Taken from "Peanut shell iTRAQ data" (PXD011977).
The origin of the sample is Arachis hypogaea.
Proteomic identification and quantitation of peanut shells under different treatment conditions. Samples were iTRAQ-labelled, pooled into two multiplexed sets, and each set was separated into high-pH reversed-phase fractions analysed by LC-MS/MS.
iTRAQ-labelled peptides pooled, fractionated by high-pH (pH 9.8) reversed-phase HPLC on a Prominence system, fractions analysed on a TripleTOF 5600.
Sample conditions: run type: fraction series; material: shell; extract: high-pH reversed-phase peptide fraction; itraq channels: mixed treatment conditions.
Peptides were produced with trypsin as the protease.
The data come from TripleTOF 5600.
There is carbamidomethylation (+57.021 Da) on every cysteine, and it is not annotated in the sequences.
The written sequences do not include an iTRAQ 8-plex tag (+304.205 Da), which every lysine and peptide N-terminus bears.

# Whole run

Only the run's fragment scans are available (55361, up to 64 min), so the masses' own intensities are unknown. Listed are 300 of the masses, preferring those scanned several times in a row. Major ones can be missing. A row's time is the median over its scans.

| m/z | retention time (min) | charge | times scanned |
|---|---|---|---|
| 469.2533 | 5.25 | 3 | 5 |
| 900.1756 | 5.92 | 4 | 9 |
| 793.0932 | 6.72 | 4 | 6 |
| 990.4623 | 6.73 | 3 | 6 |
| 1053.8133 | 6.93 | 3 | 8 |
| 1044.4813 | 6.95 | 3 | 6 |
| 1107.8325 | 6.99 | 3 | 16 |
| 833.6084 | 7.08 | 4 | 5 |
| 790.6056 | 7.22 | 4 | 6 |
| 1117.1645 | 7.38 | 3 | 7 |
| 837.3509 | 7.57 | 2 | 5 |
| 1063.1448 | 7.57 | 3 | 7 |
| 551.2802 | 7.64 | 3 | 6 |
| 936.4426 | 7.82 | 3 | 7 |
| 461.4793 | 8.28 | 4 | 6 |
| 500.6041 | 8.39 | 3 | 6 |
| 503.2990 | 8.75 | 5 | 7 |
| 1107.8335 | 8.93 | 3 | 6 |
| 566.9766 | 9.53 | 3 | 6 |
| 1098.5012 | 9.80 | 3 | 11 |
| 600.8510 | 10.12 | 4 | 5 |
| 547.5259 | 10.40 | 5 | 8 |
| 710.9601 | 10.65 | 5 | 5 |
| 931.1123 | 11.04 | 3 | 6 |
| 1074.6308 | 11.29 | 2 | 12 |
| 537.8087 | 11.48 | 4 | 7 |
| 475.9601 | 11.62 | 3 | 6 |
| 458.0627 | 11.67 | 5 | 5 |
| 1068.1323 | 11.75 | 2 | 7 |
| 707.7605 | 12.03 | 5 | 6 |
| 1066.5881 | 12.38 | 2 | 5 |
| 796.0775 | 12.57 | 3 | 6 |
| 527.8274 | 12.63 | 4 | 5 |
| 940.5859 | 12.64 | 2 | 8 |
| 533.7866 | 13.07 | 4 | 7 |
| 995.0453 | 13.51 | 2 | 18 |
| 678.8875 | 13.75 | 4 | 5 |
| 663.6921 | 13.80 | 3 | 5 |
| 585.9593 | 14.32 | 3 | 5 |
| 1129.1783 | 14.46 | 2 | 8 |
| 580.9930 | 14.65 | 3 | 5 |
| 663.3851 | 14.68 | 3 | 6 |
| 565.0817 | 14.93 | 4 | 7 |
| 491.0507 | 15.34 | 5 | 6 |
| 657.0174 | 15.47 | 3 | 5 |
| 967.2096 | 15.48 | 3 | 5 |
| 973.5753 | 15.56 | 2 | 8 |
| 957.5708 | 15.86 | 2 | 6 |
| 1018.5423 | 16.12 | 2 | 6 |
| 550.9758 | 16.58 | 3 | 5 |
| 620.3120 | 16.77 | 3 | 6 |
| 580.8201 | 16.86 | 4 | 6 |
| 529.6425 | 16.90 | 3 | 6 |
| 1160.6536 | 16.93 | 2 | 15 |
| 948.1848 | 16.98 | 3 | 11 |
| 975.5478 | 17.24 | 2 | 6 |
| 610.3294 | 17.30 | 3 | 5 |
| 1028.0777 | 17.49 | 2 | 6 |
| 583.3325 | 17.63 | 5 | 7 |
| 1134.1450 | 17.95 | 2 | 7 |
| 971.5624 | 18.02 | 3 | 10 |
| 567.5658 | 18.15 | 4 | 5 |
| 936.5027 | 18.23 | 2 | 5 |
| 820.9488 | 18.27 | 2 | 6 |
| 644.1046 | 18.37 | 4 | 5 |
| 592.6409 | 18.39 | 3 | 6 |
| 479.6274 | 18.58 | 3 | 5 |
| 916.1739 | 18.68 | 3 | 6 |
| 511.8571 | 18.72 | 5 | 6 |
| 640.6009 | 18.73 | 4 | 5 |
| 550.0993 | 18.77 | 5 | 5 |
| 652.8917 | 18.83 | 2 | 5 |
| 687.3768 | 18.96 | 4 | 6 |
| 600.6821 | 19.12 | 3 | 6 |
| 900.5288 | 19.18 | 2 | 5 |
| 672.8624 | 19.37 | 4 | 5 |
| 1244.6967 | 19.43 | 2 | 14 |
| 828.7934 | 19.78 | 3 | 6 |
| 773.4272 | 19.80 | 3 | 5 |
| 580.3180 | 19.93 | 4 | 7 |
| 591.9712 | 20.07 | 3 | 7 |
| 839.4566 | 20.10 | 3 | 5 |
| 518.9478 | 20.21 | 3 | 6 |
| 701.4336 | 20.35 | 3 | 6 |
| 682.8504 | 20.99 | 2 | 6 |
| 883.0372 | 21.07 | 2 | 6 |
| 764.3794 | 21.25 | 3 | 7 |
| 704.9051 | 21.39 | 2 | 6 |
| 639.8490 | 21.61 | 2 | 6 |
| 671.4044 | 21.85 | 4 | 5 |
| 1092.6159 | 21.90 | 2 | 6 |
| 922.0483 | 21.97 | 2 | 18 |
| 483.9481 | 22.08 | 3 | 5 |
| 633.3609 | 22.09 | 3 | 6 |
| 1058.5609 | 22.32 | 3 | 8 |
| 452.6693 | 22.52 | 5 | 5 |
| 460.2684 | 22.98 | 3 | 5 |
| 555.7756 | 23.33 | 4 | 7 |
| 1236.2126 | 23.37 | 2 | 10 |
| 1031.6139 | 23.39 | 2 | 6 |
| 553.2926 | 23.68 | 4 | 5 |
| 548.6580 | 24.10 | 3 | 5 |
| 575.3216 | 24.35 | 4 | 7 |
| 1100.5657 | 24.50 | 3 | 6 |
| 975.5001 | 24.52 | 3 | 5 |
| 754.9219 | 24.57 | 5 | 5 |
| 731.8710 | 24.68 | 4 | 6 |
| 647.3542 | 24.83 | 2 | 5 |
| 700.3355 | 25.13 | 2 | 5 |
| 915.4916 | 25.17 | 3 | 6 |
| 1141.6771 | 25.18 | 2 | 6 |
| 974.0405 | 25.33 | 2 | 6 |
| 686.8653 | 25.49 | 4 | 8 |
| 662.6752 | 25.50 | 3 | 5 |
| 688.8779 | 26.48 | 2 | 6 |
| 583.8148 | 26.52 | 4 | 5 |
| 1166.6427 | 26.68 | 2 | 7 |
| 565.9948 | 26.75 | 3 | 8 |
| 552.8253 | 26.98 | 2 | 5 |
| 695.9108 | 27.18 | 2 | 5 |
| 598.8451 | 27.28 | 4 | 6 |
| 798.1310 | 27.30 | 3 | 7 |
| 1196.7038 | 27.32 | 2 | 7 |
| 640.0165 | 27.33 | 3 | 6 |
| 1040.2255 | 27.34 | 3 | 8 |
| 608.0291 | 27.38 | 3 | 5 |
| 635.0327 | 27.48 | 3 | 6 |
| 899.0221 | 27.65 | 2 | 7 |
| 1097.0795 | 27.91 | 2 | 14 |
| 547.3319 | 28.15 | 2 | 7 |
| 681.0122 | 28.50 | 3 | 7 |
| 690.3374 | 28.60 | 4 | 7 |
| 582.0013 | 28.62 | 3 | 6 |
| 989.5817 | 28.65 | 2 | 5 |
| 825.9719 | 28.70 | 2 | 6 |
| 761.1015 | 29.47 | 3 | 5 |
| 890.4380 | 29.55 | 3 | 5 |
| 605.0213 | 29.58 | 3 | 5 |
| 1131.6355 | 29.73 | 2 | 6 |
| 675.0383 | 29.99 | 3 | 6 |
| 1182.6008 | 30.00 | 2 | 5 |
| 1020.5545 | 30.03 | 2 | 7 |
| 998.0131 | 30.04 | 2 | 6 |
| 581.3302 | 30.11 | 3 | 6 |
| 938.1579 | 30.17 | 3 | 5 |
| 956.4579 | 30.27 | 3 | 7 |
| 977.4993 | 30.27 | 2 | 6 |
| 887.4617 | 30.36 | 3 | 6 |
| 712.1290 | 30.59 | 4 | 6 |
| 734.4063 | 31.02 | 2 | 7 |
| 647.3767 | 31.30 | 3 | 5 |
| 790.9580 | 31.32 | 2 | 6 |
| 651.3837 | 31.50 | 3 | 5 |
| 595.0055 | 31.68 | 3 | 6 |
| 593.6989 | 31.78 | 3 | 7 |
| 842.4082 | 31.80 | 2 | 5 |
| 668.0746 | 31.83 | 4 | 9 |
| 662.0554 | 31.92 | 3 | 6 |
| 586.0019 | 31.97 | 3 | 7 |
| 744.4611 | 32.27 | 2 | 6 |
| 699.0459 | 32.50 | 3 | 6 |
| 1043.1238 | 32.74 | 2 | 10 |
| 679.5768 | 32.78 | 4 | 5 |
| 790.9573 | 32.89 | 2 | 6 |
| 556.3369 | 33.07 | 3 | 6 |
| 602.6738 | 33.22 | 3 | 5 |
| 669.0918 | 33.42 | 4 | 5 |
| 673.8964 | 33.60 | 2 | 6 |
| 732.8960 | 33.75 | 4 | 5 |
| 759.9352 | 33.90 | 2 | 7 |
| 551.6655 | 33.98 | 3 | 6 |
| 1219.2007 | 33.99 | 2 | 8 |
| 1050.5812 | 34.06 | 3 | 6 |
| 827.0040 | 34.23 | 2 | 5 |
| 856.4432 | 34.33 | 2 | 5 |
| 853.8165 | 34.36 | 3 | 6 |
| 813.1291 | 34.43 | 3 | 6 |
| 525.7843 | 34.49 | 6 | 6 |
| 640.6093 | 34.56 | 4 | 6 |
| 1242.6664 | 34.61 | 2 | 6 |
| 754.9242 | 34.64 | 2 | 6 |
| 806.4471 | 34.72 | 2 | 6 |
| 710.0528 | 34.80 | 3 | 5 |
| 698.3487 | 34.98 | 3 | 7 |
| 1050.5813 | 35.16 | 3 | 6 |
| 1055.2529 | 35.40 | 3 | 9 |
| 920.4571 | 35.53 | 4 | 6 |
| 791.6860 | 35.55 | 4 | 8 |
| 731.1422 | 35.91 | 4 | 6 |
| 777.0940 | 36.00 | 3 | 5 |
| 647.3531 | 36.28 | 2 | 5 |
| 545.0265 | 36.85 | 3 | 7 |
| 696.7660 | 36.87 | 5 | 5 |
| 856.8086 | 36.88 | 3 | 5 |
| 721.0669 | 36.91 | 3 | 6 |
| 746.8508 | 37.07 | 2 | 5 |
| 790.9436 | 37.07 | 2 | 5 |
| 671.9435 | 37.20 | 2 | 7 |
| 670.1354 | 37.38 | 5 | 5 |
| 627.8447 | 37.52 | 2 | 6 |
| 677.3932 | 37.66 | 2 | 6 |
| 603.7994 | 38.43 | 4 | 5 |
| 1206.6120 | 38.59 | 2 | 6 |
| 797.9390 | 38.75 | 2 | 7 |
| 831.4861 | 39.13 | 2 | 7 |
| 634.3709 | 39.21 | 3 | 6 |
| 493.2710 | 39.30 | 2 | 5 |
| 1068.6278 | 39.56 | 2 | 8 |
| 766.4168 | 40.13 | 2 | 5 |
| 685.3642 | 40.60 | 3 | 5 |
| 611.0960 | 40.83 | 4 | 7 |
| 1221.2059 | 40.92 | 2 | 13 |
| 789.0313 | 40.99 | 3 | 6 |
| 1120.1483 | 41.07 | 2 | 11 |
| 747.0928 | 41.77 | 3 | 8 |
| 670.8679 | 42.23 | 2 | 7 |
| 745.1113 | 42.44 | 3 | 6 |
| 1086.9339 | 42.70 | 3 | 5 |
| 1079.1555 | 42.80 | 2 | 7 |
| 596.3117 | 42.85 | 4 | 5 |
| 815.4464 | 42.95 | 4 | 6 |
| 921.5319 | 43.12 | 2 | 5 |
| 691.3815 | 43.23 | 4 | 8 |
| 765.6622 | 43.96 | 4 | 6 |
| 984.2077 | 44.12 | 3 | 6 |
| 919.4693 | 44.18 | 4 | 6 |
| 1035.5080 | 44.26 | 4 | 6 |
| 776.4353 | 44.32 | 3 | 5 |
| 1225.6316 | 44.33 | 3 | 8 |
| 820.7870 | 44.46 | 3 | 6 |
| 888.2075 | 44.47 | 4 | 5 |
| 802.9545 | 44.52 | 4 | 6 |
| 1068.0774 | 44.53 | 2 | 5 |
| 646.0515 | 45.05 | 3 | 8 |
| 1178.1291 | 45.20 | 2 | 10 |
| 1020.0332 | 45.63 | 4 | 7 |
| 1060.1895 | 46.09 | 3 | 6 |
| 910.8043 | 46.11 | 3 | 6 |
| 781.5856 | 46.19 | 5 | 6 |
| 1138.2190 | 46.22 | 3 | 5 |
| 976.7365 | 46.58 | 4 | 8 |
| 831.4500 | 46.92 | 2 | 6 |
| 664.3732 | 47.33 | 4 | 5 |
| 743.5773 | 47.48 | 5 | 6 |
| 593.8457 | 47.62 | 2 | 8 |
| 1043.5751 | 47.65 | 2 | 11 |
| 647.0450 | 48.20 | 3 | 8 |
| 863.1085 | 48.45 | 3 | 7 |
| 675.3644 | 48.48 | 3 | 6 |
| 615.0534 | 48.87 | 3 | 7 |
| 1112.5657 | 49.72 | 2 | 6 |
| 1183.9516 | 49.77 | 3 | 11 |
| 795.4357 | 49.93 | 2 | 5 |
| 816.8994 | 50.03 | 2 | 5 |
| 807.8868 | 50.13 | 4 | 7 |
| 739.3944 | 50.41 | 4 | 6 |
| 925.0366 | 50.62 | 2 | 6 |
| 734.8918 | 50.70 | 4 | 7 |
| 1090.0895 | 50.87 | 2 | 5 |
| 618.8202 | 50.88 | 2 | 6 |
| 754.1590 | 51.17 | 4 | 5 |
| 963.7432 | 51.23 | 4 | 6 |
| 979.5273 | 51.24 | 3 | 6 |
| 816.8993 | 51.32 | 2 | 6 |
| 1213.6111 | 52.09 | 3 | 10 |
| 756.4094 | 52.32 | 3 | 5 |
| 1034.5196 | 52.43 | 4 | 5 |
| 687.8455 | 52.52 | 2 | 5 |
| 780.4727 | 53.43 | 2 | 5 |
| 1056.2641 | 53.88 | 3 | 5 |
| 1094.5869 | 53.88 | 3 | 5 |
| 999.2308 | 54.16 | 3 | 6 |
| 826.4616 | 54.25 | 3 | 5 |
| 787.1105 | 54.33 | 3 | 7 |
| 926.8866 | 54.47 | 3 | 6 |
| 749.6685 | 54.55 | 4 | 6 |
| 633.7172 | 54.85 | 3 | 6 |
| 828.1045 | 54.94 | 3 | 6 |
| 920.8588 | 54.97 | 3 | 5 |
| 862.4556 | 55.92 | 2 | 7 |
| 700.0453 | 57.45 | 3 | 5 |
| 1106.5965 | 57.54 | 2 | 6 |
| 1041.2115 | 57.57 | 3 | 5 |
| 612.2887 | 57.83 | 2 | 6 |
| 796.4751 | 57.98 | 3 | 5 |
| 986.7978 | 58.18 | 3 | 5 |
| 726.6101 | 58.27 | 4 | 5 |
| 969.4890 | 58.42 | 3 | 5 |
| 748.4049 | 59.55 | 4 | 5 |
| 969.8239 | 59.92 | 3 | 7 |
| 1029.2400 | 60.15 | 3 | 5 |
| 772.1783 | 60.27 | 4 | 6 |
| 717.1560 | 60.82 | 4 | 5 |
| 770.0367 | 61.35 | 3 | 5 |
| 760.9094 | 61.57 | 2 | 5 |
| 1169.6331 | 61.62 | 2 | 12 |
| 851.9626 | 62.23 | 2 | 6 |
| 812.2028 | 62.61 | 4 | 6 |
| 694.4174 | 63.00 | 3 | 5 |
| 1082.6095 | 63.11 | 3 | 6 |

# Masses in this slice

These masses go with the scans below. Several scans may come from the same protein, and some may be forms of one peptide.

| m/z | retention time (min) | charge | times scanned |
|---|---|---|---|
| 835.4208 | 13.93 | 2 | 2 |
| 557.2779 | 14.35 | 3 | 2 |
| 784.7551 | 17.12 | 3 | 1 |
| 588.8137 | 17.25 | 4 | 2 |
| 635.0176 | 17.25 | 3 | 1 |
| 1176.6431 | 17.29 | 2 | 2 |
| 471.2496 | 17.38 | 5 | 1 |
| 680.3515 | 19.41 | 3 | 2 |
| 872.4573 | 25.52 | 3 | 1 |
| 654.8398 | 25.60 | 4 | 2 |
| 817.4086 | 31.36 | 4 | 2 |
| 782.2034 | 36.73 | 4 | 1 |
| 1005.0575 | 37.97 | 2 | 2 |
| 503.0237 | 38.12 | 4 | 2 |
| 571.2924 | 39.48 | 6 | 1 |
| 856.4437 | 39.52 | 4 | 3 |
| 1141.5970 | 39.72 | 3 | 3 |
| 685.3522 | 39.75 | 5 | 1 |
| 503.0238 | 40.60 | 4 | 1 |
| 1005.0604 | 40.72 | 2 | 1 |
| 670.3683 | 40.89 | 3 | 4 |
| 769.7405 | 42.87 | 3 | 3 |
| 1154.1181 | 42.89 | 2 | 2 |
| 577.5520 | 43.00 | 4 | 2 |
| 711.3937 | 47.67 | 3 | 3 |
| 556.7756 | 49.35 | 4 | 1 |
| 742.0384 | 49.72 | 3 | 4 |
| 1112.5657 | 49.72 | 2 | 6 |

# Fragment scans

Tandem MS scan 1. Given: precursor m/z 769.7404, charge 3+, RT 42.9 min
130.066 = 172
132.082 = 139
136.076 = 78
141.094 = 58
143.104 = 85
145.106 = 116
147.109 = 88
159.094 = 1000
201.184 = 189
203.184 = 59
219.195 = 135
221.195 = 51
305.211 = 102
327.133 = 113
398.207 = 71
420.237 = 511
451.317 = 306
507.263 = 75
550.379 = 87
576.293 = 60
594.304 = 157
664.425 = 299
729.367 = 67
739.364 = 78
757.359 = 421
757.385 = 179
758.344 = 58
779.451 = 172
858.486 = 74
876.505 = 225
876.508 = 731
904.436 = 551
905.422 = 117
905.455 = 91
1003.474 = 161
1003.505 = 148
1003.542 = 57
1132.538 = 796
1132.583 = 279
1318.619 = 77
Best hit: N(+0.98)SSYFVEWIPN(+0.98)NVK
Probability: 98%
Fragment annotation: 136.076 (immonium Y) | 159.094 (immonium W) | 305.211 (whole tag) | 420.237 (b1) | 451.317 (y1) | 507.263 (b2) | 550.379 (y2) | 576.293 (b3-H2O) | 594.304 (b3) | 664.425 (y3) | 729.367 (a4) | 739.364 (b4-H2O) | 757.359 (b4) | 779.451 (y4) | 876.508 (y5) | 904.436 (b5) | 1003.505 (b6) | 1132.538 (b7) | 1318.619 (b8)

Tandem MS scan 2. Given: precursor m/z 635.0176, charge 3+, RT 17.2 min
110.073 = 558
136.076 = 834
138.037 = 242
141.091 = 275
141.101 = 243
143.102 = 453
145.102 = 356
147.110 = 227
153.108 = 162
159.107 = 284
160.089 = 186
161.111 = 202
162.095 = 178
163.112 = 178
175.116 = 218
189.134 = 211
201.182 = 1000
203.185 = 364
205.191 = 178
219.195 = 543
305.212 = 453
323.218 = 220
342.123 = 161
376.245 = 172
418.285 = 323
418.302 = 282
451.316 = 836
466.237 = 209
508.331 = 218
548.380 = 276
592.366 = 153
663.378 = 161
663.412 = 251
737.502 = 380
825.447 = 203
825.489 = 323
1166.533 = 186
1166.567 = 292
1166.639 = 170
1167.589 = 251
Best hit: KPEDFVIQYR
Probability: 90%
Fragment annotation: 136.076 (immonium Y) | 175.116 (y1) | 466.237 (y3) | 737.502 (b1) | 825.447 (y6) | 1166.567 (y9)

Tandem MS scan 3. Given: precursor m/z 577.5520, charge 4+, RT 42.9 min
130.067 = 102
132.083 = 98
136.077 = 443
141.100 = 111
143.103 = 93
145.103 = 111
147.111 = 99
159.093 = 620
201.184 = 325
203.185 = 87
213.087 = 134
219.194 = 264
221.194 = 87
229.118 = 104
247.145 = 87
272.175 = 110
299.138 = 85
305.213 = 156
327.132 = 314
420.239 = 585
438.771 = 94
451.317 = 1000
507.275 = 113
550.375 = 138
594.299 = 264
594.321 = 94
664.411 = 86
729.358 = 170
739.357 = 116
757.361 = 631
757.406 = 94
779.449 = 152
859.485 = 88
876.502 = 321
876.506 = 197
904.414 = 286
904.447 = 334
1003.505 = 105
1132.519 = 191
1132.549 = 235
The same neutral mass as scan 1, in a different charge state and at about the same time. A modification may sit on another residue here, which would move the fragments between the two sites. Recurring here: scan 1's b3, b4, b5, b6, b7, y1, y4 and y5.
Best hit: N(+0.98)SSYFVEWIPNN(+0.98)VK
Probability: 65%
Competing matches: N(+0.98)SSYFVEWIPN(+0.98)NVK (prob. 30%)
Fragment annotation (best match): 136.077 (immonium Y) | 159.093 (immonium W) | 229.118 (VE internal) | 247.145 (FV internal) | 305.213 (whole tag) | 420.239 (b1) | 451.317 (y1) | 507.275 (b2) | 594.299 (b3) | 739.357 (b4-H2O) | 757.361 (b4) | 779.449 (y4) | 859.485 (y5-NH3) | 876.506 (y5) | 904.447 (b5) | 1003.505 (b6) | 1132.549 (b7)

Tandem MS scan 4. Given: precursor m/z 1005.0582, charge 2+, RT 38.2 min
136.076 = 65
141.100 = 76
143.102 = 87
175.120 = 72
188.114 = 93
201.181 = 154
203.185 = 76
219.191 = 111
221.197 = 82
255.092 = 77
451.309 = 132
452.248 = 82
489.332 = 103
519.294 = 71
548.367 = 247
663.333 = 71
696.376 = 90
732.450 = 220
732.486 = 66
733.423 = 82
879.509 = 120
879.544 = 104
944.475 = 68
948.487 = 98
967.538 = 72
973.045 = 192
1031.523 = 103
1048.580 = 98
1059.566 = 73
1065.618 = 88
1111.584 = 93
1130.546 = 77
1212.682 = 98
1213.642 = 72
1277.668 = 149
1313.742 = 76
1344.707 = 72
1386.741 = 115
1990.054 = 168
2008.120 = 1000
Best hit: M(+15.99)MLTFSVFPSPK
Probability: 95%
Fragment annotation: 451.309 (y1) | 452.248 (b1) | 548.367 (y2) | 696.376 (b3) | 732.450 (y4) | 879.509 (y5) | 944.475 (b5) | 973.045 (parent-CH4SO++) | 1031.523 (b6) | 1048.580 (y7-NH3) | 1065.618 (y7) | 1212.682 (y8) | 1277.668 (b8) | 1313.742 (y9)

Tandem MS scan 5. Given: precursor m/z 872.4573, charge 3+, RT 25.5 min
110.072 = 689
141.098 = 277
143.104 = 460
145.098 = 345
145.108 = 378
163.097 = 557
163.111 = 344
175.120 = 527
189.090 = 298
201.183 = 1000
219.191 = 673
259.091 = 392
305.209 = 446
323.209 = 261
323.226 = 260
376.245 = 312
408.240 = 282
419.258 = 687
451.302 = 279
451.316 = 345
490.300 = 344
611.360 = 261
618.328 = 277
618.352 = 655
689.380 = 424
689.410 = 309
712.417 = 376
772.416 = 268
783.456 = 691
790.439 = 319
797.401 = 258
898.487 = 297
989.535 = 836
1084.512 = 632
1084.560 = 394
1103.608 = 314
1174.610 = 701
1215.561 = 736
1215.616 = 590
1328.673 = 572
Best hit: NAQATQAGGAIIMDADATSVLHR
Probability: 99%
Fragment annotation: 110.072 (immonium H) | 175.120 (y1) | 189.090 (TS internal) | 408.240 (y3-NH3) | 419.258 (b1) | 490.300 (b2) | 611.360 (y5) | 618.352 (b3) | 689.380 (b4) | 712.417 (y6) | 772.416 (b5-H2O) | 783.456 (y7) | 790.439 (b5) | 898.487 (y8) | 989.535 (b7) | 1174.610 (b10) | 1215.561 (y11) | 1328.673 (y12)

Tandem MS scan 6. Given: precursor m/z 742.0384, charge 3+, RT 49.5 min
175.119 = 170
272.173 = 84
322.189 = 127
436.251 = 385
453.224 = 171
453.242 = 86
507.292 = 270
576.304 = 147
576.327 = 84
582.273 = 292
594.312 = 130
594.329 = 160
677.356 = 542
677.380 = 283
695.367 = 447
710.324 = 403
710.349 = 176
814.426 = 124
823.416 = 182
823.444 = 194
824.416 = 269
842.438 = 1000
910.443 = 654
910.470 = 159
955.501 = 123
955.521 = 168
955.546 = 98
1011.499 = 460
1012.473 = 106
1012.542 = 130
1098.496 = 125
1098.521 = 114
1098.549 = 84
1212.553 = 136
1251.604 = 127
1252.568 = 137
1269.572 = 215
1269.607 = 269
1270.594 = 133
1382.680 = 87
Best hit: MASTFIGNSTSIQEMFR
Probability: 99%
Fragment annotation: 175.119 (y1) | 322.189 (y2) | 436.251 (b1) | 453.224 (y3) | 507.292 (b2) | 576.304 (b3-H2O) | 582.273 (y4) | 594.329 (b3) | 677.356 (b4-H2O) | 695.367 (b4) | 710.324 (y5) | 823.416 (y6) | 824.416 (b5-H2O) | 842.438 (b5) | 910.443 (y7) | 955.521 (b6) | 1011.499 (y8) | 1012.542 (b7) | 1098.521 (y9) | 1212.553 (y10) | 1252.568 (y11-NH3) | 1269.572 (y11) | 1382.680 (y12)

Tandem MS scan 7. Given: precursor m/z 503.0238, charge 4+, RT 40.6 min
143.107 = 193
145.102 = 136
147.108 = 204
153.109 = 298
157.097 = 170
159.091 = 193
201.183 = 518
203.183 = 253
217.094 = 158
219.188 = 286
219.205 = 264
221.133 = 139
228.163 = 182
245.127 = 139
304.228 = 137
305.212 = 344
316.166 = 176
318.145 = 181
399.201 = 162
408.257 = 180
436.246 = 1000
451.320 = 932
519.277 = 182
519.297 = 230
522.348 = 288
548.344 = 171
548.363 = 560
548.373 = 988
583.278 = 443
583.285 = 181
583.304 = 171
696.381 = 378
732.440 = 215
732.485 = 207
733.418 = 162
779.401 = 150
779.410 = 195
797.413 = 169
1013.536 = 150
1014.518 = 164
The same neutral mass as scan 4, in a different charge state, but 2 min later. A modification may sit on another residue here, which would move the fragments between the two sites. Shared peaks include scan 4's b3, y1 and y2.
Best hit: MM(+15.99)LTFSVFPSPK
Probability: 85%
Competing matches: M(+15.99)MLTFSVFPSPK (prob. 15%)
Fragment annotation (best match): 305.212 (whole tag) | 408.257 (a1) | 436.246 (b1) | 451.320 (y1) | 548.373 (y2) | 583.285 (b2) | 696.381 (b3) | 733.418 (b4-CH4SO) | 779.410 (b4-H2O) | 797.413 (b4)

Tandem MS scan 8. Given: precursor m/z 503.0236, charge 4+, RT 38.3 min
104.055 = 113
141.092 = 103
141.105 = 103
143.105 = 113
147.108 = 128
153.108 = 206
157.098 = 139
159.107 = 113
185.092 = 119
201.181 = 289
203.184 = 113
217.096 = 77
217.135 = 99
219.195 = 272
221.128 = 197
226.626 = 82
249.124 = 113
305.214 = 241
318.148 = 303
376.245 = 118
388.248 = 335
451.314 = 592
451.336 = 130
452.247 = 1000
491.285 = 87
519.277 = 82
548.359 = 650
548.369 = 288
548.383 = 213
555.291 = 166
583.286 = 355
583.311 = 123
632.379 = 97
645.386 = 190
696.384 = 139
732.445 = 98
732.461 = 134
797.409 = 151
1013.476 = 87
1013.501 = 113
Same precursor as scan 7, but 2 min earlier. A modification may sit on another residue here, which would move the fragments between the two sites. Shared peaks include that scan's b2, b3, b4, y1 and y2.
Best hit: M(+15.99)MLTFSVFPSPK
Probability: 95%
Fragment annotation: 104.055 (immonium M) | 305.214 (whole tag) | 451.314 (y1) | 452.247 (b1) | 548.369 (y2) | 555.291 (a2) | 583.286 (b2) | 696.384 (b3) | 732.461 (y4) | 797.409 (b4) | 1013.501 (b6-H2O)

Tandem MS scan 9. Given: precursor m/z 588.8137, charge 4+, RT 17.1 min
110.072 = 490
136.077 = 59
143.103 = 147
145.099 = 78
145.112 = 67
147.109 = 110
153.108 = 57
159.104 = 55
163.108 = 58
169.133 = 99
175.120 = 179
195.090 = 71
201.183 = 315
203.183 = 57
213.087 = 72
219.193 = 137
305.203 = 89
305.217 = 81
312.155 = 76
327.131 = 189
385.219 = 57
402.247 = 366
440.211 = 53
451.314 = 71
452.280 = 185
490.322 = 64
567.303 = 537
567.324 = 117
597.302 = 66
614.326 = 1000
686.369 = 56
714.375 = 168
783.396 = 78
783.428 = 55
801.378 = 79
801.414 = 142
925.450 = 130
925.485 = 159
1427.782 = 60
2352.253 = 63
Best hit: FDFSHGKPVDPDNLR
Probability: 99%
Fragment annotation: 110.072 (immonium H) | 175.120 (y1) | 195.090 (HG internal) | 213.087 (DP internal) | 312.155 (PVD internal) | 327.131 (PDN internal) | 385.219 (y3-NH3) | 402.247 (y3) | 440.211 (PDNL internal) | 452.280 (b1) | 567.303 (b2) | 597.302 (y5-NH3) | 614.326 (y5) | 686.369 (a3) | 714.375 (b3) | 783.396 (b4-H2O) | 801.414 (b4) | 925.485 (y8) | 1427.782 (b7) | 2352.253 (parent)

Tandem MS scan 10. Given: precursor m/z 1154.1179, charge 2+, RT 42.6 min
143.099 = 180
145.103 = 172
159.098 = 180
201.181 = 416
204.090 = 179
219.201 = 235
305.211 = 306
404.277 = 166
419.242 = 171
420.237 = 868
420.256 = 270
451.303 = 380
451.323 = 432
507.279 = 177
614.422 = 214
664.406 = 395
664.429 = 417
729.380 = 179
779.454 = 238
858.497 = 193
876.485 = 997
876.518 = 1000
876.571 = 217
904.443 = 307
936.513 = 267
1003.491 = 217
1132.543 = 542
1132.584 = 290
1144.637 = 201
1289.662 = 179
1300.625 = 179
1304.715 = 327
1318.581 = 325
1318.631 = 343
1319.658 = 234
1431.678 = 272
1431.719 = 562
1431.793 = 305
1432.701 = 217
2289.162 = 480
Same neutral mass as scan 1, in a different charge state and at about the same time. Recurring here: scan 1's b5, b6, b7, b8, y1, y3, y4 and y5.
Best hit: N(+0.98)SSYFVEWIPN(+0.98)NVK
Probability: 99%
Fragment annotation: 305.211 (whole tag) | 420.237 (b1) | 451.323 (y1) | 507.279 (b2) | 664.429 (y3) | 779.454 (y4) | 876.518 (y5) | 904.443 (b5) | 1003.491 (b6) | 1132.543 (b7) | 1300.625 (b8-H2O) | 1304.715 (y8) | 1318.631 (b8) | 1431.719 (b9)

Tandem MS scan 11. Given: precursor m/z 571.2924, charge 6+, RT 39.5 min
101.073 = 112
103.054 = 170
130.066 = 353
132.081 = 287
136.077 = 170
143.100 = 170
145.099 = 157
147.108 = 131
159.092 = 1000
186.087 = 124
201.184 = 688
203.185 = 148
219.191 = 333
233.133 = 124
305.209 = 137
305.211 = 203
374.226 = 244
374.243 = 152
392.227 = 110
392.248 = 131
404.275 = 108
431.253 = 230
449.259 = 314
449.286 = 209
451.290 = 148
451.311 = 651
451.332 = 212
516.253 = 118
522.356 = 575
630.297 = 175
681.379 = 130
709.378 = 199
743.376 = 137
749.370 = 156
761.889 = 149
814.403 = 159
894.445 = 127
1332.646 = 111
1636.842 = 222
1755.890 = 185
Best hit: SGPYGQIFRPDNFVFGQSGAGNNWAK
Probability: 90%
Fragment annotation: 136.077 (immonium Y) | 159.092 (immonium W) | 186.087 (GQ internal) | 305.209 (whole tag) | 392.248 (b1) | 431.253 (b2-H2O) | 449.259 (b2) | 451.311 (y1) | 516.253 (FRPD internal) | 522.356 (y2) | 681.379 (a4) | 709.378 (b4) | 761.889 (b11++) | 894.445 (b6) | 1636.842 (b12)

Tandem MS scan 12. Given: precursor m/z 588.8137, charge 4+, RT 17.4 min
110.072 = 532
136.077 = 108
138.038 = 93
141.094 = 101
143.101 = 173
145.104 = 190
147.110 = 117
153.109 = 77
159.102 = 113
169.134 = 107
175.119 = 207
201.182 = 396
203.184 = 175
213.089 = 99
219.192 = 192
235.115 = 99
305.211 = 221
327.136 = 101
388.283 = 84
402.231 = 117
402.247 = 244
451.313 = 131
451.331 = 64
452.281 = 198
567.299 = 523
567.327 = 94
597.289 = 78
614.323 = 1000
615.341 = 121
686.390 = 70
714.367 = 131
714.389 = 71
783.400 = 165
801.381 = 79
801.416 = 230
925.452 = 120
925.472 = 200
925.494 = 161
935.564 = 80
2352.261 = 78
The same precursor as scan 9 and at about the same time. Shared peaks include that scan's b1, b2, b3, b4, y1, y3, y5 and y8.
Best hit: FDFSHGKPVDPDNLR
Probability: 99%
Fragment annotation: 110.072 (immonium H) | 175.119 (y1) | 305.211 (whole tag) | 402.247 (y3) | 452.281 (b1) | 567.299 (b2) | 597.289 (y5-NH3) | 614.323 (y5) | 686.390 (a3) | 714.367 (b3) | 714.389 (b7++) | 783.400 (b4-H2O) | 801.416 (b4) | 925.472 (y8) | 2352.261 (parent)

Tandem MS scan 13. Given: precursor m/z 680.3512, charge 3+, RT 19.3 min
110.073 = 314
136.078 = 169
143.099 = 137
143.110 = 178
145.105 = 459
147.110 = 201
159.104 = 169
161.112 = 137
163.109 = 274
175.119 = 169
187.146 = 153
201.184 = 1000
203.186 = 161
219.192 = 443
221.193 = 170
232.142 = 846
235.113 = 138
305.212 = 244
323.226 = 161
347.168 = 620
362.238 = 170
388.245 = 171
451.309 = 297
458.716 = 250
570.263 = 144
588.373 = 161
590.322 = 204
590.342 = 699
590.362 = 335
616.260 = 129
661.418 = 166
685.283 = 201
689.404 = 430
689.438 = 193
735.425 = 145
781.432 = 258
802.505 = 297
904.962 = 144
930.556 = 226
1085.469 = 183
Best hit: TLSFAIADGSRPGN(+0.98)DGR
Probability: 85%
Fragment annotation: 175.119 (y1) | 232.142 (y2) | 305.212 (whole tag) | 347.168 (y3) | 458.716 (y9++) | 1085.469 (y11-NH3)

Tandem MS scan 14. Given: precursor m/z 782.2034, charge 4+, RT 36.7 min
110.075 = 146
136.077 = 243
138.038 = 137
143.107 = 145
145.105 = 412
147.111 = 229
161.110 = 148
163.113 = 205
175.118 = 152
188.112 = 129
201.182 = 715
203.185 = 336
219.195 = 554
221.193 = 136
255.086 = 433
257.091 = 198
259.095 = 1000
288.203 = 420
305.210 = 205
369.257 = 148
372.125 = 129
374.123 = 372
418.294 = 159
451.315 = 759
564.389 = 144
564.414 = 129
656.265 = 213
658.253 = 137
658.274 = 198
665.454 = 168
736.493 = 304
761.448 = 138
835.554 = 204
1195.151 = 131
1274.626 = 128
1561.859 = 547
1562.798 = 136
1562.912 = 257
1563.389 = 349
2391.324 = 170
Best hit: KIESIVNEQIRDELDVNAK
Probability: 60%
Fragment annotation: 305.210 (whole tag) | 369.257 (b1++) | 451.315 (y1) | 761.448 (b8++) | 1195.151 (y18++) | 1563.389 (parent++) | 2391.324 (b15)

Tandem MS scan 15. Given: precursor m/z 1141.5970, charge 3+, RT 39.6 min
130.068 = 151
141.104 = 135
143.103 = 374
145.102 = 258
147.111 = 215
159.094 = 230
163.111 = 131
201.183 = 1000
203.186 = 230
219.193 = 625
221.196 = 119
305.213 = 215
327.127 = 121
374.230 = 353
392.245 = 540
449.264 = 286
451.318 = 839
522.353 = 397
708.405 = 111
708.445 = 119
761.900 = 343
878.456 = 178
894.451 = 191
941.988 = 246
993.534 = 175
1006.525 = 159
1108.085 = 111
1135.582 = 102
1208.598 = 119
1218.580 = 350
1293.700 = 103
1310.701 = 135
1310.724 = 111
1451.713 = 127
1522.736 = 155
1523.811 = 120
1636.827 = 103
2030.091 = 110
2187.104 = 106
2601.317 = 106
The same neutral mass as scan 11, at another charge and at about the same time. The peaks in common include scan 11's b1, b2, b6, b11++, b12, y1 and y2.
Best hit: SGPYGQIFRPDNFVFGQSGAGNNWAK
Probability: 99%
Fragment annotation: 159.094 (immonium W) | 305.213 (whole tag) | 327.127 (PDN internal) | 392.245 (b1) | 449.264 (b2) | 451.318 (y1) | 522.353 (y2) | 708.445 (y3) | 761.900 (b11++) | 894.451 (b6) | 941.988 (b14++) | 993.534 (y6) | 1006.525 (b15-H2O++) | 1108.085 (b17++) | 1135.582 (parent-H2O+++) | 1208.598 (y19++) | 1293.700 (b9-NH3) | 1310.724 (b9) | 1636.827 (b12) | 2601.317 (b22)

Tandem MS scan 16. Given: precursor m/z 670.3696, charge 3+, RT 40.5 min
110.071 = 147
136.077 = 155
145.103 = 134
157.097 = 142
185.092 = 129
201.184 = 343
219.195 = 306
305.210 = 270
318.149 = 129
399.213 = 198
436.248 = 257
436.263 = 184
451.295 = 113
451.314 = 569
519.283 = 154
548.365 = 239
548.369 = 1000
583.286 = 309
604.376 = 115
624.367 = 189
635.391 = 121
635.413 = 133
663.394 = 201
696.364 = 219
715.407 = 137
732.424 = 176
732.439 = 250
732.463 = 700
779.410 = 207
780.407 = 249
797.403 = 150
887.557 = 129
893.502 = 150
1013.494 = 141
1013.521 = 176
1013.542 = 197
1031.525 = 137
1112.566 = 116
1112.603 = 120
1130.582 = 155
Same neutral mass as scan 4, in a different charge state, but 2 min later. A modification may sit on another residue here, which would move the fragments between the two sites. The peaks in common include that scan's b3, b6, y1, y2 and y4.
Best hit: MM(+15.99)LTFSVFPSPK
Probability: 95%
Fragment annotation: 157.097 (PS-CO internal) | 185.092 (PS internal) | 305.210 (whole tag) | 436.248 (b1) | 451.314 (y1) | 548.369 (y2) | 583.286 (b2) | 635.413 (y3) | 696.364 (b3) | 732.463 (y4) | 779.410 (b4-H2O) | 1013.521 (b6-H2O) | 1031.525 (b6) | 1112.566 (b7-H2O) | 1130.582 (b7)

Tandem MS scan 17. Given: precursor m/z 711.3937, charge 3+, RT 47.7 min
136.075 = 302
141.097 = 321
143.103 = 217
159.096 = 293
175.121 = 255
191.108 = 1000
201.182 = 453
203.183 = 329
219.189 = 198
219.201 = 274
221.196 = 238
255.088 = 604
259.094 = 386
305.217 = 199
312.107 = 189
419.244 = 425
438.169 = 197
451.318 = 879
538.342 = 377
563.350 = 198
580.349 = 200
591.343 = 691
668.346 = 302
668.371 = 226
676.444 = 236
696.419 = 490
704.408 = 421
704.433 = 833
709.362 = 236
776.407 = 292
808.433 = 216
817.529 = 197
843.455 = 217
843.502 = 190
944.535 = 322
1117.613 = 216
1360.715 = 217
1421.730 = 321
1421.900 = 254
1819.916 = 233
Best hit: unassigned

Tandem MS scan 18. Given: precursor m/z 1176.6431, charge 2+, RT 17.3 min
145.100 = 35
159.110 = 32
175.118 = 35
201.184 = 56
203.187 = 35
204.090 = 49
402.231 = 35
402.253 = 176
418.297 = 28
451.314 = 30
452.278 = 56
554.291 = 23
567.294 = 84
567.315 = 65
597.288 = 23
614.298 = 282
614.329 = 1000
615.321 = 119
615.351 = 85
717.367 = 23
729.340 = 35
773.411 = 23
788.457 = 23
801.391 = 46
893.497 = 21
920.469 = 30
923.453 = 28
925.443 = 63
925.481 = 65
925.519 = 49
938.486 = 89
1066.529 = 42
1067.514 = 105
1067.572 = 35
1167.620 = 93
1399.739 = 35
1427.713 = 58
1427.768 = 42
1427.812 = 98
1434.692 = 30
Same neutral mass as scan 9, in a different charge state and at about the same time. The peaks in common include scan 9's b1, b2, b7, y1, y3, y5 and y8.
Best hit: FDFSHGKPVDPDNLR
Probability: 99%
Fragment annotation: 175.118 (y1) | 402.253 (y3) | 452.278 (b1) | 567.315 (b2) | 597.288 (y5-NH3) | 614.329 (y5) | 729.340 (y6) | 893.497 (y13++) | 920.469 (b5-H2O) | 925.481 (y8) | 938.486 (b5) | 1167.620 (parent-H2O++) | 1427.768 (b7)

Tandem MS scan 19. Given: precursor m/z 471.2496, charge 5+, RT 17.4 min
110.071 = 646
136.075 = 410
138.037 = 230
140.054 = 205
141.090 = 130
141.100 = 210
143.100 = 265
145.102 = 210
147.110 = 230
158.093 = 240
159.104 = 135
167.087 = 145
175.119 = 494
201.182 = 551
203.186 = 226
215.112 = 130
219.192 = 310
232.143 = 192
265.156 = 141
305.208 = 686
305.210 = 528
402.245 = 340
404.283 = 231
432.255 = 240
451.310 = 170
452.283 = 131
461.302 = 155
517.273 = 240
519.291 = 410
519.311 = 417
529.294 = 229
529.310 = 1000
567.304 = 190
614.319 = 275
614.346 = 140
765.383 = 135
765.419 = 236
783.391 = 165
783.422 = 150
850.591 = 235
The same neutral mass as scan 9, at another charge and at about the same time. Shared peaks include scan 9's b1, b2, y1, y3 and y5.
Best hit: FDFSHGKPVDPDNLR
Probability: 90%
Fragment annotation: 110.071 (immonium H) | 158.093 (y1-NH3) | 175.119 (y1) | 305.210 (whole tag) | 402.245 (y3) | 452.283 (b1) | 517.273 (y4) | 567.304 (b2) | 614.319 (y5) | 783.391 (b4-H2O)

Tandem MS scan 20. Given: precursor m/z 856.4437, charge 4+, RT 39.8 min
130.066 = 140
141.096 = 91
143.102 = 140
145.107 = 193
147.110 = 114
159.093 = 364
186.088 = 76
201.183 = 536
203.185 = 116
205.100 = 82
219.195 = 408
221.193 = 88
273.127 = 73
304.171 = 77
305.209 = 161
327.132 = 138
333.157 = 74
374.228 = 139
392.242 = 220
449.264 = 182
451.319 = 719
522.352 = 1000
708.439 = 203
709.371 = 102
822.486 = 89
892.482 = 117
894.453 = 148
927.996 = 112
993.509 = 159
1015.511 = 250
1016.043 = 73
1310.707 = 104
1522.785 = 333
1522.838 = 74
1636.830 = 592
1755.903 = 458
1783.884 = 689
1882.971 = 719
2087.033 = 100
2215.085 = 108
The same neutral mass as scan 15, in a different charge state and at about the same time. Recurring here: that scan's b1, b2, b6, b9, b12, y1, y2 and y3.
Best hit: SGPYGQIFRPDNFVFGQSGAGNNWAK
Probability: 99%
Fragment annotation: 159.093 (immonium W) | 186.088 (GQ internal) | 305.209 (whole tag) | 392.242 (b1) | 449.264 (b2) | 451.319 (y1) | 522.352 (y2) | 708.439 (y3) | 709.371 (b4) | 822.486 (y4) | 894.453 (b6) | 1015.511 (b15++) | 1310.707 (b9) | 1522.785 (b11) | 1636.830 (b12) | 1755.903 (a13) | 1783.884 (b13) | 1882.971 (b14) | 2087.033 (b16) | 2215.085 (b17)

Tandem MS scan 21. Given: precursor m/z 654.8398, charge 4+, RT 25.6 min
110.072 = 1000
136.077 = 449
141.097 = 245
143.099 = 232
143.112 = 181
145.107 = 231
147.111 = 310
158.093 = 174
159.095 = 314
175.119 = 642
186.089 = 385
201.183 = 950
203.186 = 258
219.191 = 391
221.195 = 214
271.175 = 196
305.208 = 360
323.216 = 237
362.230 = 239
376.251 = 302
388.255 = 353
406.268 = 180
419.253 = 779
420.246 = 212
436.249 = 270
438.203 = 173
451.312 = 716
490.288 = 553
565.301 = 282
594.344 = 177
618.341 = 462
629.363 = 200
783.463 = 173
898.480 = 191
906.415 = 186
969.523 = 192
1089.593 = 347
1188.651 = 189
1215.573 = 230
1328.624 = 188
Best hit: NAQATQAGGAIIMDADATSVLHR picked at isotope +1
Probability: 70%
Competing matches: NAQATQ(+0.98)AGGAIIMDADATSVLHR (prob. 10%)
Fragment annotation (best match): 110.072 (immonium H) | 158.093 (y1-NH3) | 175.119 (y1) | 419.253 (b1) | 490.288 (b2) | 594.344 (y5-NH3) | 618.341 (b3) | 898.480 (y8) | 969.523 (y9) | 1215.573 (y11)

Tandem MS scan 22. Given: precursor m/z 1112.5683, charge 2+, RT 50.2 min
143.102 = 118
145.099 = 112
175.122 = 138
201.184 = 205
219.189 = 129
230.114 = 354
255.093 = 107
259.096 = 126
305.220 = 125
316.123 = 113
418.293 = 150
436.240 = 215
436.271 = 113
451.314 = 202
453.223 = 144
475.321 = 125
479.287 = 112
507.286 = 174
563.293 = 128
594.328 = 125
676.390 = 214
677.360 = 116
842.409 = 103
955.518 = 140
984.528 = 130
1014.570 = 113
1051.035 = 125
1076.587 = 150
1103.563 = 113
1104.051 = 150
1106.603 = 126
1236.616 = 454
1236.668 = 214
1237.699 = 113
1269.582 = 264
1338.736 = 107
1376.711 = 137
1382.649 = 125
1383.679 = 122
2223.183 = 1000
The same neutral mass as scan 6, at another charge. The peaks in common include scan 6's b2, b3, b6, y1, y3 and y11.
Best hit: MASTFIGNSTSIQEMFR
Probability: 90%
Fragment annotation: 175.122 (y1) | 453.223 (y3) | 479.287 (a2) | 507.286 (b2) | 594.328 (b3) | 677.360 (b4-H2O) | 955.518 (b6) | 1103.563 (parent-H2O++) | 1104.051 (parent-NH3++) | 1269.582 (y11) | 1382.649 (y12) | 1383.679 (b11-H2O)

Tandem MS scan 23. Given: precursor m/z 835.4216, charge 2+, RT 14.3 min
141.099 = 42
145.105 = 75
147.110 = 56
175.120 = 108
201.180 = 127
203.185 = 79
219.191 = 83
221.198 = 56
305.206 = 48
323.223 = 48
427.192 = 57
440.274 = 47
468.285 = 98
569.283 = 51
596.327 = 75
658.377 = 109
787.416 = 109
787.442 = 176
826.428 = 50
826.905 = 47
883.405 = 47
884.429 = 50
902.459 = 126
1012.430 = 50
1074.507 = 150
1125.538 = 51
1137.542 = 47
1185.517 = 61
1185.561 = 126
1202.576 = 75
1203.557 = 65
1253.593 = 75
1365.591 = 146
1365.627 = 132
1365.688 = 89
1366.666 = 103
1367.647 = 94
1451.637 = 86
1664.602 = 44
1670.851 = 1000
Best hit: YQGDN(+0.98)ELQLER
Probability: 99%
Fragment annotation: 175.120 (y1) | 440.274 (a1) | 468.285 (b1) | 596.327 (b2) | 658.377 (y5) | 787.442 (y6) | 826.428 (parent-H2O++) | 826.905 (parent-NH3++) | 883.405 (b5) | 902.459 (y7) | 1074.507 (y9) | 1125.538 (b7) | 1185.517 (y10-NH3) | 1202.576 (y10) | 1253.593 (b8) | 1366.666 (b9)

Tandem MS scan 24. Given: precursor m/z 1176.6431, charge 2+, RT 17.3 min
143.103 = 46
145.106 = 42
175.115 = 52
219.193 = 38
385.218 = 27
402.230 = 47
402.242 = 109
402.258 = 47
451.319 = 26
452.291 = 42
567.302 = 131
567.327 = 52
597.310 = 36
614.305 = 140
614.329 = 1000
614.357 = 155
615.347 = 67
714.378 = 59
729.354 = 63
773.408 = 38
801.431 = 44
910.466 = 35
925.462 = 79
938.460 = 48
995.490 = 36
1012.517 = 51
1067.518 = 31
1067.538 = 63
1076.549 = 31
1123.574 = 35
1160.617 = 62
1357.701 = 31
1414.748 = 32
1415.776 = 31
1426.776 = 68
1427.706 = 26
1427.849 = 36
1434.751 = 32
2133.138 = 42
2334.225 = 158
Same precursor as scan 18 and at about the same time. Recurring here: scan 18's b2, y3, y5, y6 and y8.
Best hit: FDFSHGKPVDPDNLR
Probability: 99%
Fragment annotation: 385.218 (y3-NH3) | 402.242 (y3) | 567.302 (b2) | 597.310 (y5-NH3) | 614.329 (y5) | 714.378 (b3) | 729.354 (y6) | 910.466 (a5) | 925.462 (y8) | 938.460 (b5) | 995.490 (b6)

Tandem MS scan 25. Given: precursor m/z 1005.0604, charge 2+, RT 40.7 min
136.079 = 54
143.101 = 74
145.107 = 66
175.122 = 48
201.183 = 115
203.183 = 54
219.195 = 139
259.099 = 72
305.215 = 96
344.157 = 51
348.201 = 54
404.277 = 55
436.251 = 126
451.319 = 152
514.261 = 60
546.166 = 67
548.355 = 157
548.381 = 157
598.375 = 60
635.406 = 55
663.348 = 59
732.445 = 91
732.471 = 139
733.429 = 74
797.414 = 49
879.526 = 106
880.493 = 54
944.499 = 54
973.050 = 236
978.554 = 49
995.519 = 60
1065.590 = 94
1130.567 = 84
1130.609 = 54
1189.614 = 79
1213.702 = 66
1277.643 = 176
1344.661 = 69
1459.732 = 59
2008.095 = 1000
Same precursor as scan 4, but 3 min later. A modification may sit on another residue here, which would move the fragments between the two sites. Shared peaks include scan 4's b8, y1, y4 and y5.
Best hit: MM(+15.99)LTFSVFPSPK
Probability: 95%
Fragment annotation: 305.215 (whole tag) | 436.251 (b1) | 451.319 (y1) | 548.381 (y2) | 635.406 (y3) | 732.445 (y4) | 797.414 (b4) | 879.526 (y5) | 880.493 (b5-CH4SO) | 944.499 (b5) | 1130.609 (b7) | 1277.643 (b8)

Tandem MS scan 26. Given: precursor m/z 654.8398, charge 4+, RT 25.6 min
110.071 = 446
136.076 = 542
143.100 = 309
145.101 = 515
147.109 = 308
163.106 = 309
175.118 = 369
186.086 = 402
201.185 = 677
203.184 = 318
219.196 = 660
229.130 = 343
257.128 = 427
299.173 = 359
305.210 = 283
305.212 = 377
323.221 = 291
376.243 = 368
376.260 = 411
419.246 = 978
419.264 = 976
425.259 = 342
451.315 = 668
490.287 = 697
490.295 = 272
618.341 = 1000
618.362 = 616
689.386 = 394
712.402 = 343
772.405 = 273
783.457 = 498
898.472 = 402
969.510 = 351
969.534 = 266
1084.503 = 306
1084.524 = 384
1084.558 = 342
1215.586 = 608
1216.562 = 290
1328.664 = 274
Best hit: NAQATQAGGAIIMDADATSVLHR picked at isotope +1
Probability: 85%
Competing matches: NAQATQ(+0.98)AGGAIIMDADATSVLHR (prob. 10%)
Fragment annotation (best match): 110.071 (immonium H) | 175.118 (y1) | 186.086 (AGG internal) | 299.173 (GGAI internal) | 305.212 (whole tag) | 419.264 (b1) | 425.259 (y3) | 490.295 (b2) | 618.341 (b3) | 689.386 (b4) | 712.402 (y6) | 783.457 (y7) | 898.472 (y8) | 969.510 (y9) | 1084.524 (y10) | 1215.586 (y11) | 1328.664 (y12)

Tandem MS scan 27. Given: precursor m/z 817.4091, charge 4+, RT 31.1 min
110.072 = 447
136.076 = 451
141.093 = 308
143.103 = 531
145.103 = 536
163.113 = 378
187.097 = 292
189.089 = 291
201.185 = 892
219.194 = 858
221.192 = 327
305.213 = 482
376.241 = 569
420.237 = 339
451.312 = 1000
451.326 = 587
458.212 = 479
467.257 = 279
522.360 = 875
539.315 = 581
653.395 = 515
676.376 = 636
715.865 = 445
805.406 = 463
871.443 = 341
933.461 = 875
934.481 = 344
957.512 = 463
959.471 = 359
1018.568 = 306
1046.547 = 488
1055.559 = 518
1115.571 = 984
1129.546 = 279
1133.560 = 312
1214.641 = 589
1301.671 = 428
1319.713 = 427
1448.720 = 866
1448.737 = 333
Best hit: AYHEQLSVSEITNSAFEPSSMMAK picked at isotope +1
Probability: 90%
Fragment annotation: 110.072 (immonium H) | 136.076 (immonium Y) | 305.213 (whole tag) | 451.312 (y1) | 522.360 (y2) | 539.315 (b2) | 653.395 (y3) | 676.376 (b3) | 715.865 (b10-H2O++) | 805.406 (b4) | 933.461 (b5) | 959.471 (b15-NH3++) | 1018.568 (a6) | 1046.547 (b6) | 1055.559 (y7) | 1115.571 (b7-H2O) | 1214.641 (b8-H2O) | 1301.671 (b9-H2O) | 1319.713 (b9) | 1448.737 (b10)

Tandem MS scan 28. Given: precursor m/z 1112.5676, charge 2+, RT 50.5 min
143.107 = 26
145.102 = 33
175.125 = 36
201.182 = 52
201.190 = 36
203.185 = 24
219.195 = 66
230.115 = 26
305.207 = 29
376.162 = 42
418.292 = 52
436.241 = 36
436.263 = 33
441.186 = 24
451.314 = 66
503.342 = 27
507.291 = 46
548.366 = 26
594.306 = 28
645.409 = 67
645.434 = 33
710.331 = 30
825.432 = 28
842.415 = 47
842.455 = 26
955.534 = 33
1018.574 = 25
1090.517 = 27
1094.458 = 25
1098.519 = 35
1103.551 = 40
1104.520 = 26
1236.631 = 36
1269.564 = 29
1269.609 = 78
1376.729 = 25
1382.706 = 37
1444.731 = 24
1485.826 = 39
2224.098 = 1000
Same precursor as scan 22 and at about the same time. Shared peaks include that scan's b2, b6 and y11.
Best hit: MASTFIGNSTSIQEMFR
Probability: 90%
Fragment annotation: 507.291 (b2) | 710.331 (y5) | 955.534 (b6) | 1098.519 (y9) | 1103.551 (parent-H2O++) | 1269.609 (y11) | 2224.098 (parent)

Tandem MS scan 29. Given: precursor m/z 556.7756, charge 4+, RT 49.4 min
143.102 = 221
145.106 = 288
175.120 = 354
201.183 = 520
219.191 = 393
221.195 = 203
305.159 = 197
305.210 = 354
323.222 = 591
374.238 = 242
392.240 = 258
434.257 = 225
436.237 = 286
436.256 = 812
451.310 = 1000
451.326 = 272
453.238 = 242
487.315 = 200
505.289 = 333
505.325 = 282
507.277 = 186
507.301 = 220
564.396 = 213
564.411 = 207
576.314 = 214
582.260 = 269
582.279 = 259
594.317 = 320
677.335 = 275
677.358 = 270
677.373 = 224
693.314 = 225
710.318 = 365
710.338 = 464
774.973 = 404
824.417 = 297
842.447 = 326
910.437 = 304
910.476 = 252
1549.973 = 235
Same neutral mass as scan 6, in a different charge state and at about the same time. The peaks in common include scan 6's b1, b2, b3, b5, y1, y4, y5 and y7.
Best hit: MASTFIGNSTSIQEMFR
Probability: 90%
Fragment annotation: 175.120 (y1) | 305.159 (y2-NH3) | 436.256 (b1) | 453.238 (y3) | 507.301 (b2) | 576.314 (b3-H2O) | 582.279 (y4) | 594.317 (b3) | 677.358 (b4-H2O) | 693.314 (y5-NH3) | 710.338 (y5) | 824.417 (b5-H2O) | 842.447 (b5) | 910.437 (y7)

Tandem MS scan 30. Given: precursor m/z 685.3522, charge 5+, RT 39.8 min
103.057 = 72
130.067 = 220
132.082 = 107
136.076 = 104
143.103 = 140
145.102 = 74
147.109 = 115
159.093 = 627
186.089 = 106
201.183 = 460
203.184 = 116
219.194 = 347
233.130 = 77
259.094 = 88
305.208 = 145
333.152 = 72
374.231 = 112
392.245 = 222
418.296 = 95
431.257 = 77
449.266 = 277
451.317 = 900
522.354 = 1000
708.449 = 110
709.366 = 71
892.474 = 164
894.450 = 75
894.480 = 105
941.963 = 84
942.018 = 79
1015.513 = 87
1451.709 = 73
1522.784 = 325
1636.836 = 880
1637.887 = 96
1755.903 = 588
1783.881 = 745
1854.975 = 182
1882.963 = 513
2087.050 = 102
The same neutral mass as scan 11, in a different charge state and at about the same time. Recurring here: that scan's b1, b2, b6, b12, y1 and y2.
Best hit: SGPYGQIFRPDNFVFGQSGAGNNWAK
Probability: 90%
Fragment annotation: 136.076 (immonium Y) | 159.093 (immonium W) | 333.152 (FGQ internal) | 392.245 (b1) | 431.257 (b2-H2O) | 449.266 (b2) | 451.317 (y1) | 522.354 (y2) | 708.449 (y3) | 892.474 (b13++) | 894.450 (b6) | 941.963 (y15-H2O++) | 1015.513 (b15++) | 1522.784 (b11) | 1636.836 (b12) | 1755.903 (a13) | 1783.881 (b13) | 1854.975 (a14) | 1882.963 (b14) | 2087.050 (b16)

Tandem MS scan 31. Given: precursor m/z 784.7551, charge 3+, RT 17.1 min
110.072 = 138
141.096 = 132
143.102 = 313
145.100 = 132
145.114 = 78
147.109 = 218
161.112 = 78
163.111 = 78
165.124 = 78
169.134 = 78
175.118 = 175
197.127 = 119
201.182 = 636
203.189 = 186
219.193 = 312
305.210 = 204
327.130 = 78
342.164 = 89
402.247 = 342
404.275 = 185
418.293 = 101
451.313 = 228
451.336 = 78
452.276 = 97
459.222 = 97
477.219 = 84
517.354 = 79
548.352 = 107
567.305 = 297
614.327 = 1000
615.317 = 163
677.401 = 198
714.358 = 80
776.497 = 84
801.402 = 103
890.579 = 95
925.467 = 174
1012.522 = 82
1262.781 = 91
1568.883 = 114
The same neutral mass as scan 9, in a different charge state and at about the same time. Recurring here: scan 9's b1, b2, b4, y1, y3, y5 and y8.
Best hit: FDFSHGKPVDPDNLR
Probability: 99%
Fragment annotation: 110.072 (immonium H) | 175.118 (y1) | 305.210 (whole tag) | 327.130 (PDN internal) | 402.247 (y3) | 452.276 (b1) | 567.305 (b2) | 614.327 (y5) | 801.402 (b4) | 925.467 (y8)

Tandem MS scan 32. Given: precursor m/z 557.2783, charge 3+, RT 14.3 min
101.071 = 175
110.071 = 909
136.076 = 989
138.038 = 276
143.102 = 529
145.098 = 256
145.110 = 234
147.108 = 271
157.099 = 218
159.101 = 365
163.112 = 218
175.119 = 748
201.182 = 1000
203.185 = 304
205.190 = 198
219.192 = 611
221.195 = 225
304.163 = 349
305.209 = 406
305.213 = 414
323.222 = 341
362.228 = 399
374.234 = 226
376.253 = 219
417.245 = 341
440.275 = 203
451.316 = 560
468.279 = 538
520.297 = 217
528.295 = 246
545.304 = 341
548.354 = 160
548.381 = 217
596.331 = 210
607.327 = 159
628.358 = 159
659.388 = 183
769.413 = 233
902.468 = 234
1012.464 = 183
Same neutral mass as scan 23, in a different charge state and at about the same time. Recurring here: that scan's b1, b2, y1 and y7.
Best hit: YQGDN(+0.98)ELQLER
Probability: 98%
Fragment annotation: 101.071 (immonium Q) | 136.076 (immonium Y) | 175.119 (y1) | 304.163 (y2) | 305.213 (whole tag) | 417.245 (y3) | 440.275 (a1) | 468.279 (b1) | 545.304 (y4) | 596.331 (b2) | 769.413 (y6-H2O) | 902.468 (y7) | 1012.464 (b6)

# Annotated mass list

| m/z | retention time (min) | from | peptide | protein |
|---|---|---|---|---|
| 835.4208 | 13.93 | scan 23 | YQGDN(+0.98)ELQLER | Tubulin beta chain (A0A445CZ80) |
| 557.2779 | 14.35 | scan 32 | YQGDN(+0.98)ELQLER | Tubulin beta chain (A0A445CZ80) |
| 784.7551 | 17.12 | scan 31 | FDFSHGKPVDPDNLR | Alanine--tRNA ligase (A0A445E3E5) |
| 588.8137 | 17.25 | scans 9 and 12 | FDFSHGKPVDPDNLR | Alanine--tRNA ligase (A0A445E3E5) |
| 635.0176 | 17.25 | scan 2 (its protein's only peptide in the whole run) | KPEDFVIQYR | Ribosomal protein L30 ferredoxin-like fold domain-containing protein (A0A444Y0C8) (rests on one peptide) |
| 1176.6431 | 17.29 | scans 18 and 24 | FDFSHGKPVDPDNLR | Alanine--tRNA ligase (A0A445E3E5) |
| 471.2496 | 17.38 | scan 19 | FDFSHGKPVDPDNLR | Alanine--tRNA ligase (A0A445E3E5) |
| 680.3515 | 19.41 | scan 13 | TLSFAIADGSRPGN(+0.98)DGR | Alanine--tRNA ligase (A0A445E3E5) |
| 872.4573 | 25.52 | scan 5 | NAQATQAGGAIIMDADATSVLHR | Alanine--tRNA ligase (A0A445E3E5) |
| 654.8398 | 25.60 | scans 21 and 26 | NAQATQAGGAIIMDADATSVLHR picked at isotope +1 | Alanine--tRNA ligase (A0A445E3E5) |
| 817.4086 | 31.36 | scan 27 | AYHEQLSVSEITNSAFEPSSMMAK picked at isotope +1 | - |
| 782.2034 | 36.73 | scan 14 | KIESIVNEQIRDELDVNAK (uncertain) | Alanine--tRNA ligase (A0A445E3E5), if the peptide is right |
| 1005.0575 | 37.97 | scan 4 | M(+15.99)MLTFSVFPSPK | Tubulin beta chain (A0A445CZ80) |
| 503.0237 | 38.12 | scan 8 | M(+15.99)MLTFSVFPSPK | Tubulin beta chain (A0A445CZ80) |
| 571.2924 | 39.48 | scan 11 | SGPYGQIFRPDNFVFGQSGAGNNWAK | Tubulin beta chain (A0A445CZ80) |
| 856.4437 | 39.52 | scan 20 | SGPYGQIFRPDNFVFGQSGAGNNWAK | Tubulin beta chain (A0A445CZ80) |
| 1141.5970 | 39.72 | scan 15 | SGPYGQIFRPDNFVFGQSGAGNNWAK | Tubulin beta chain (A0A445CZ80) |
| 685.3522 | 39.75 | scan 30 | SGPYGQIFRPDNFVFGQSGAGNNWAK | Tubulin beta chain (A0A445CZ80) |
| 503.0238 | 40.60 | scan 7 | MM(+15.99)LTFSVFPSPK (site uncertain) | Tubulin beta chain (A0A445CZ80) |
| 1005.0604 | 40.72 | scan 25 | MM(+15.99)LTFSVFPSPK | Tubulin beta chain (A0A445CZ80) |
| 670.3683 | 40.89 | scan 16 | MM(+15.99)LTFSVFPSPK | Tubulin beta chain (A0A445CZ80) |
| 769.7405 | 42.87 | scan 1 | N(+0.98)SSYFVEWIPN(+0.98)NVK | Tubulin beta chain (A0A445CZ80) |
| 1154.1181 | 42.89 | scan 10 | N(+0.98)SSYFVEWIPN(+0.98)NVK | Tubulin beta chain (A0A445CZ80) |
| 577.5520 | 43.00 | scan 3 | N(+0.98)SSYFVEWIPNN(+0.98)VK (site uncertain) | Tubulin beta chain (A0A445CZ80) |
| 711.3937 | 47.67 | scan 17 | unknown | - |
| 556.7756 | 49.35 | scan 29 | MASTFIGNSTSIQEMFR | Tubulin beta chain (A0A445CZ80) |
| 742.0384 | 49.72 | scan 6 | MASTFIGNSTSIQEMFR | Tubulin beta chain (A0A445CZ80) |
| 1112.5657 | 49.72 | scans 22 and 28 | MASTFIGNSTSIQEMFR | Tubulin beta chain (A0A445CZ80) |

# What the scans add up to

- Scans 1, 3, 4, 6, 7, 8, 10, 11, 15, 16, 20, 22, 23, 25, 28, 29, 30 and 32: 5 peptides of Tubulin beta chain (Ahy_A05g021967, A0A445CZ80). These scans cover residues 36-46, 78-103, 163-174, 337-350 and 363-379 of its 447 residues.
- Scans 5, 9, 12, 13, 18, 19, 21, 24, 26 and 31: 3 peptides of Alanine--tRNA ligase (Ahy_A03g016492, A0A445E3E5). These scans cover residues 361-377, 510-532 and 679-693 of its 1003 residues. Scan 14 may belong here too.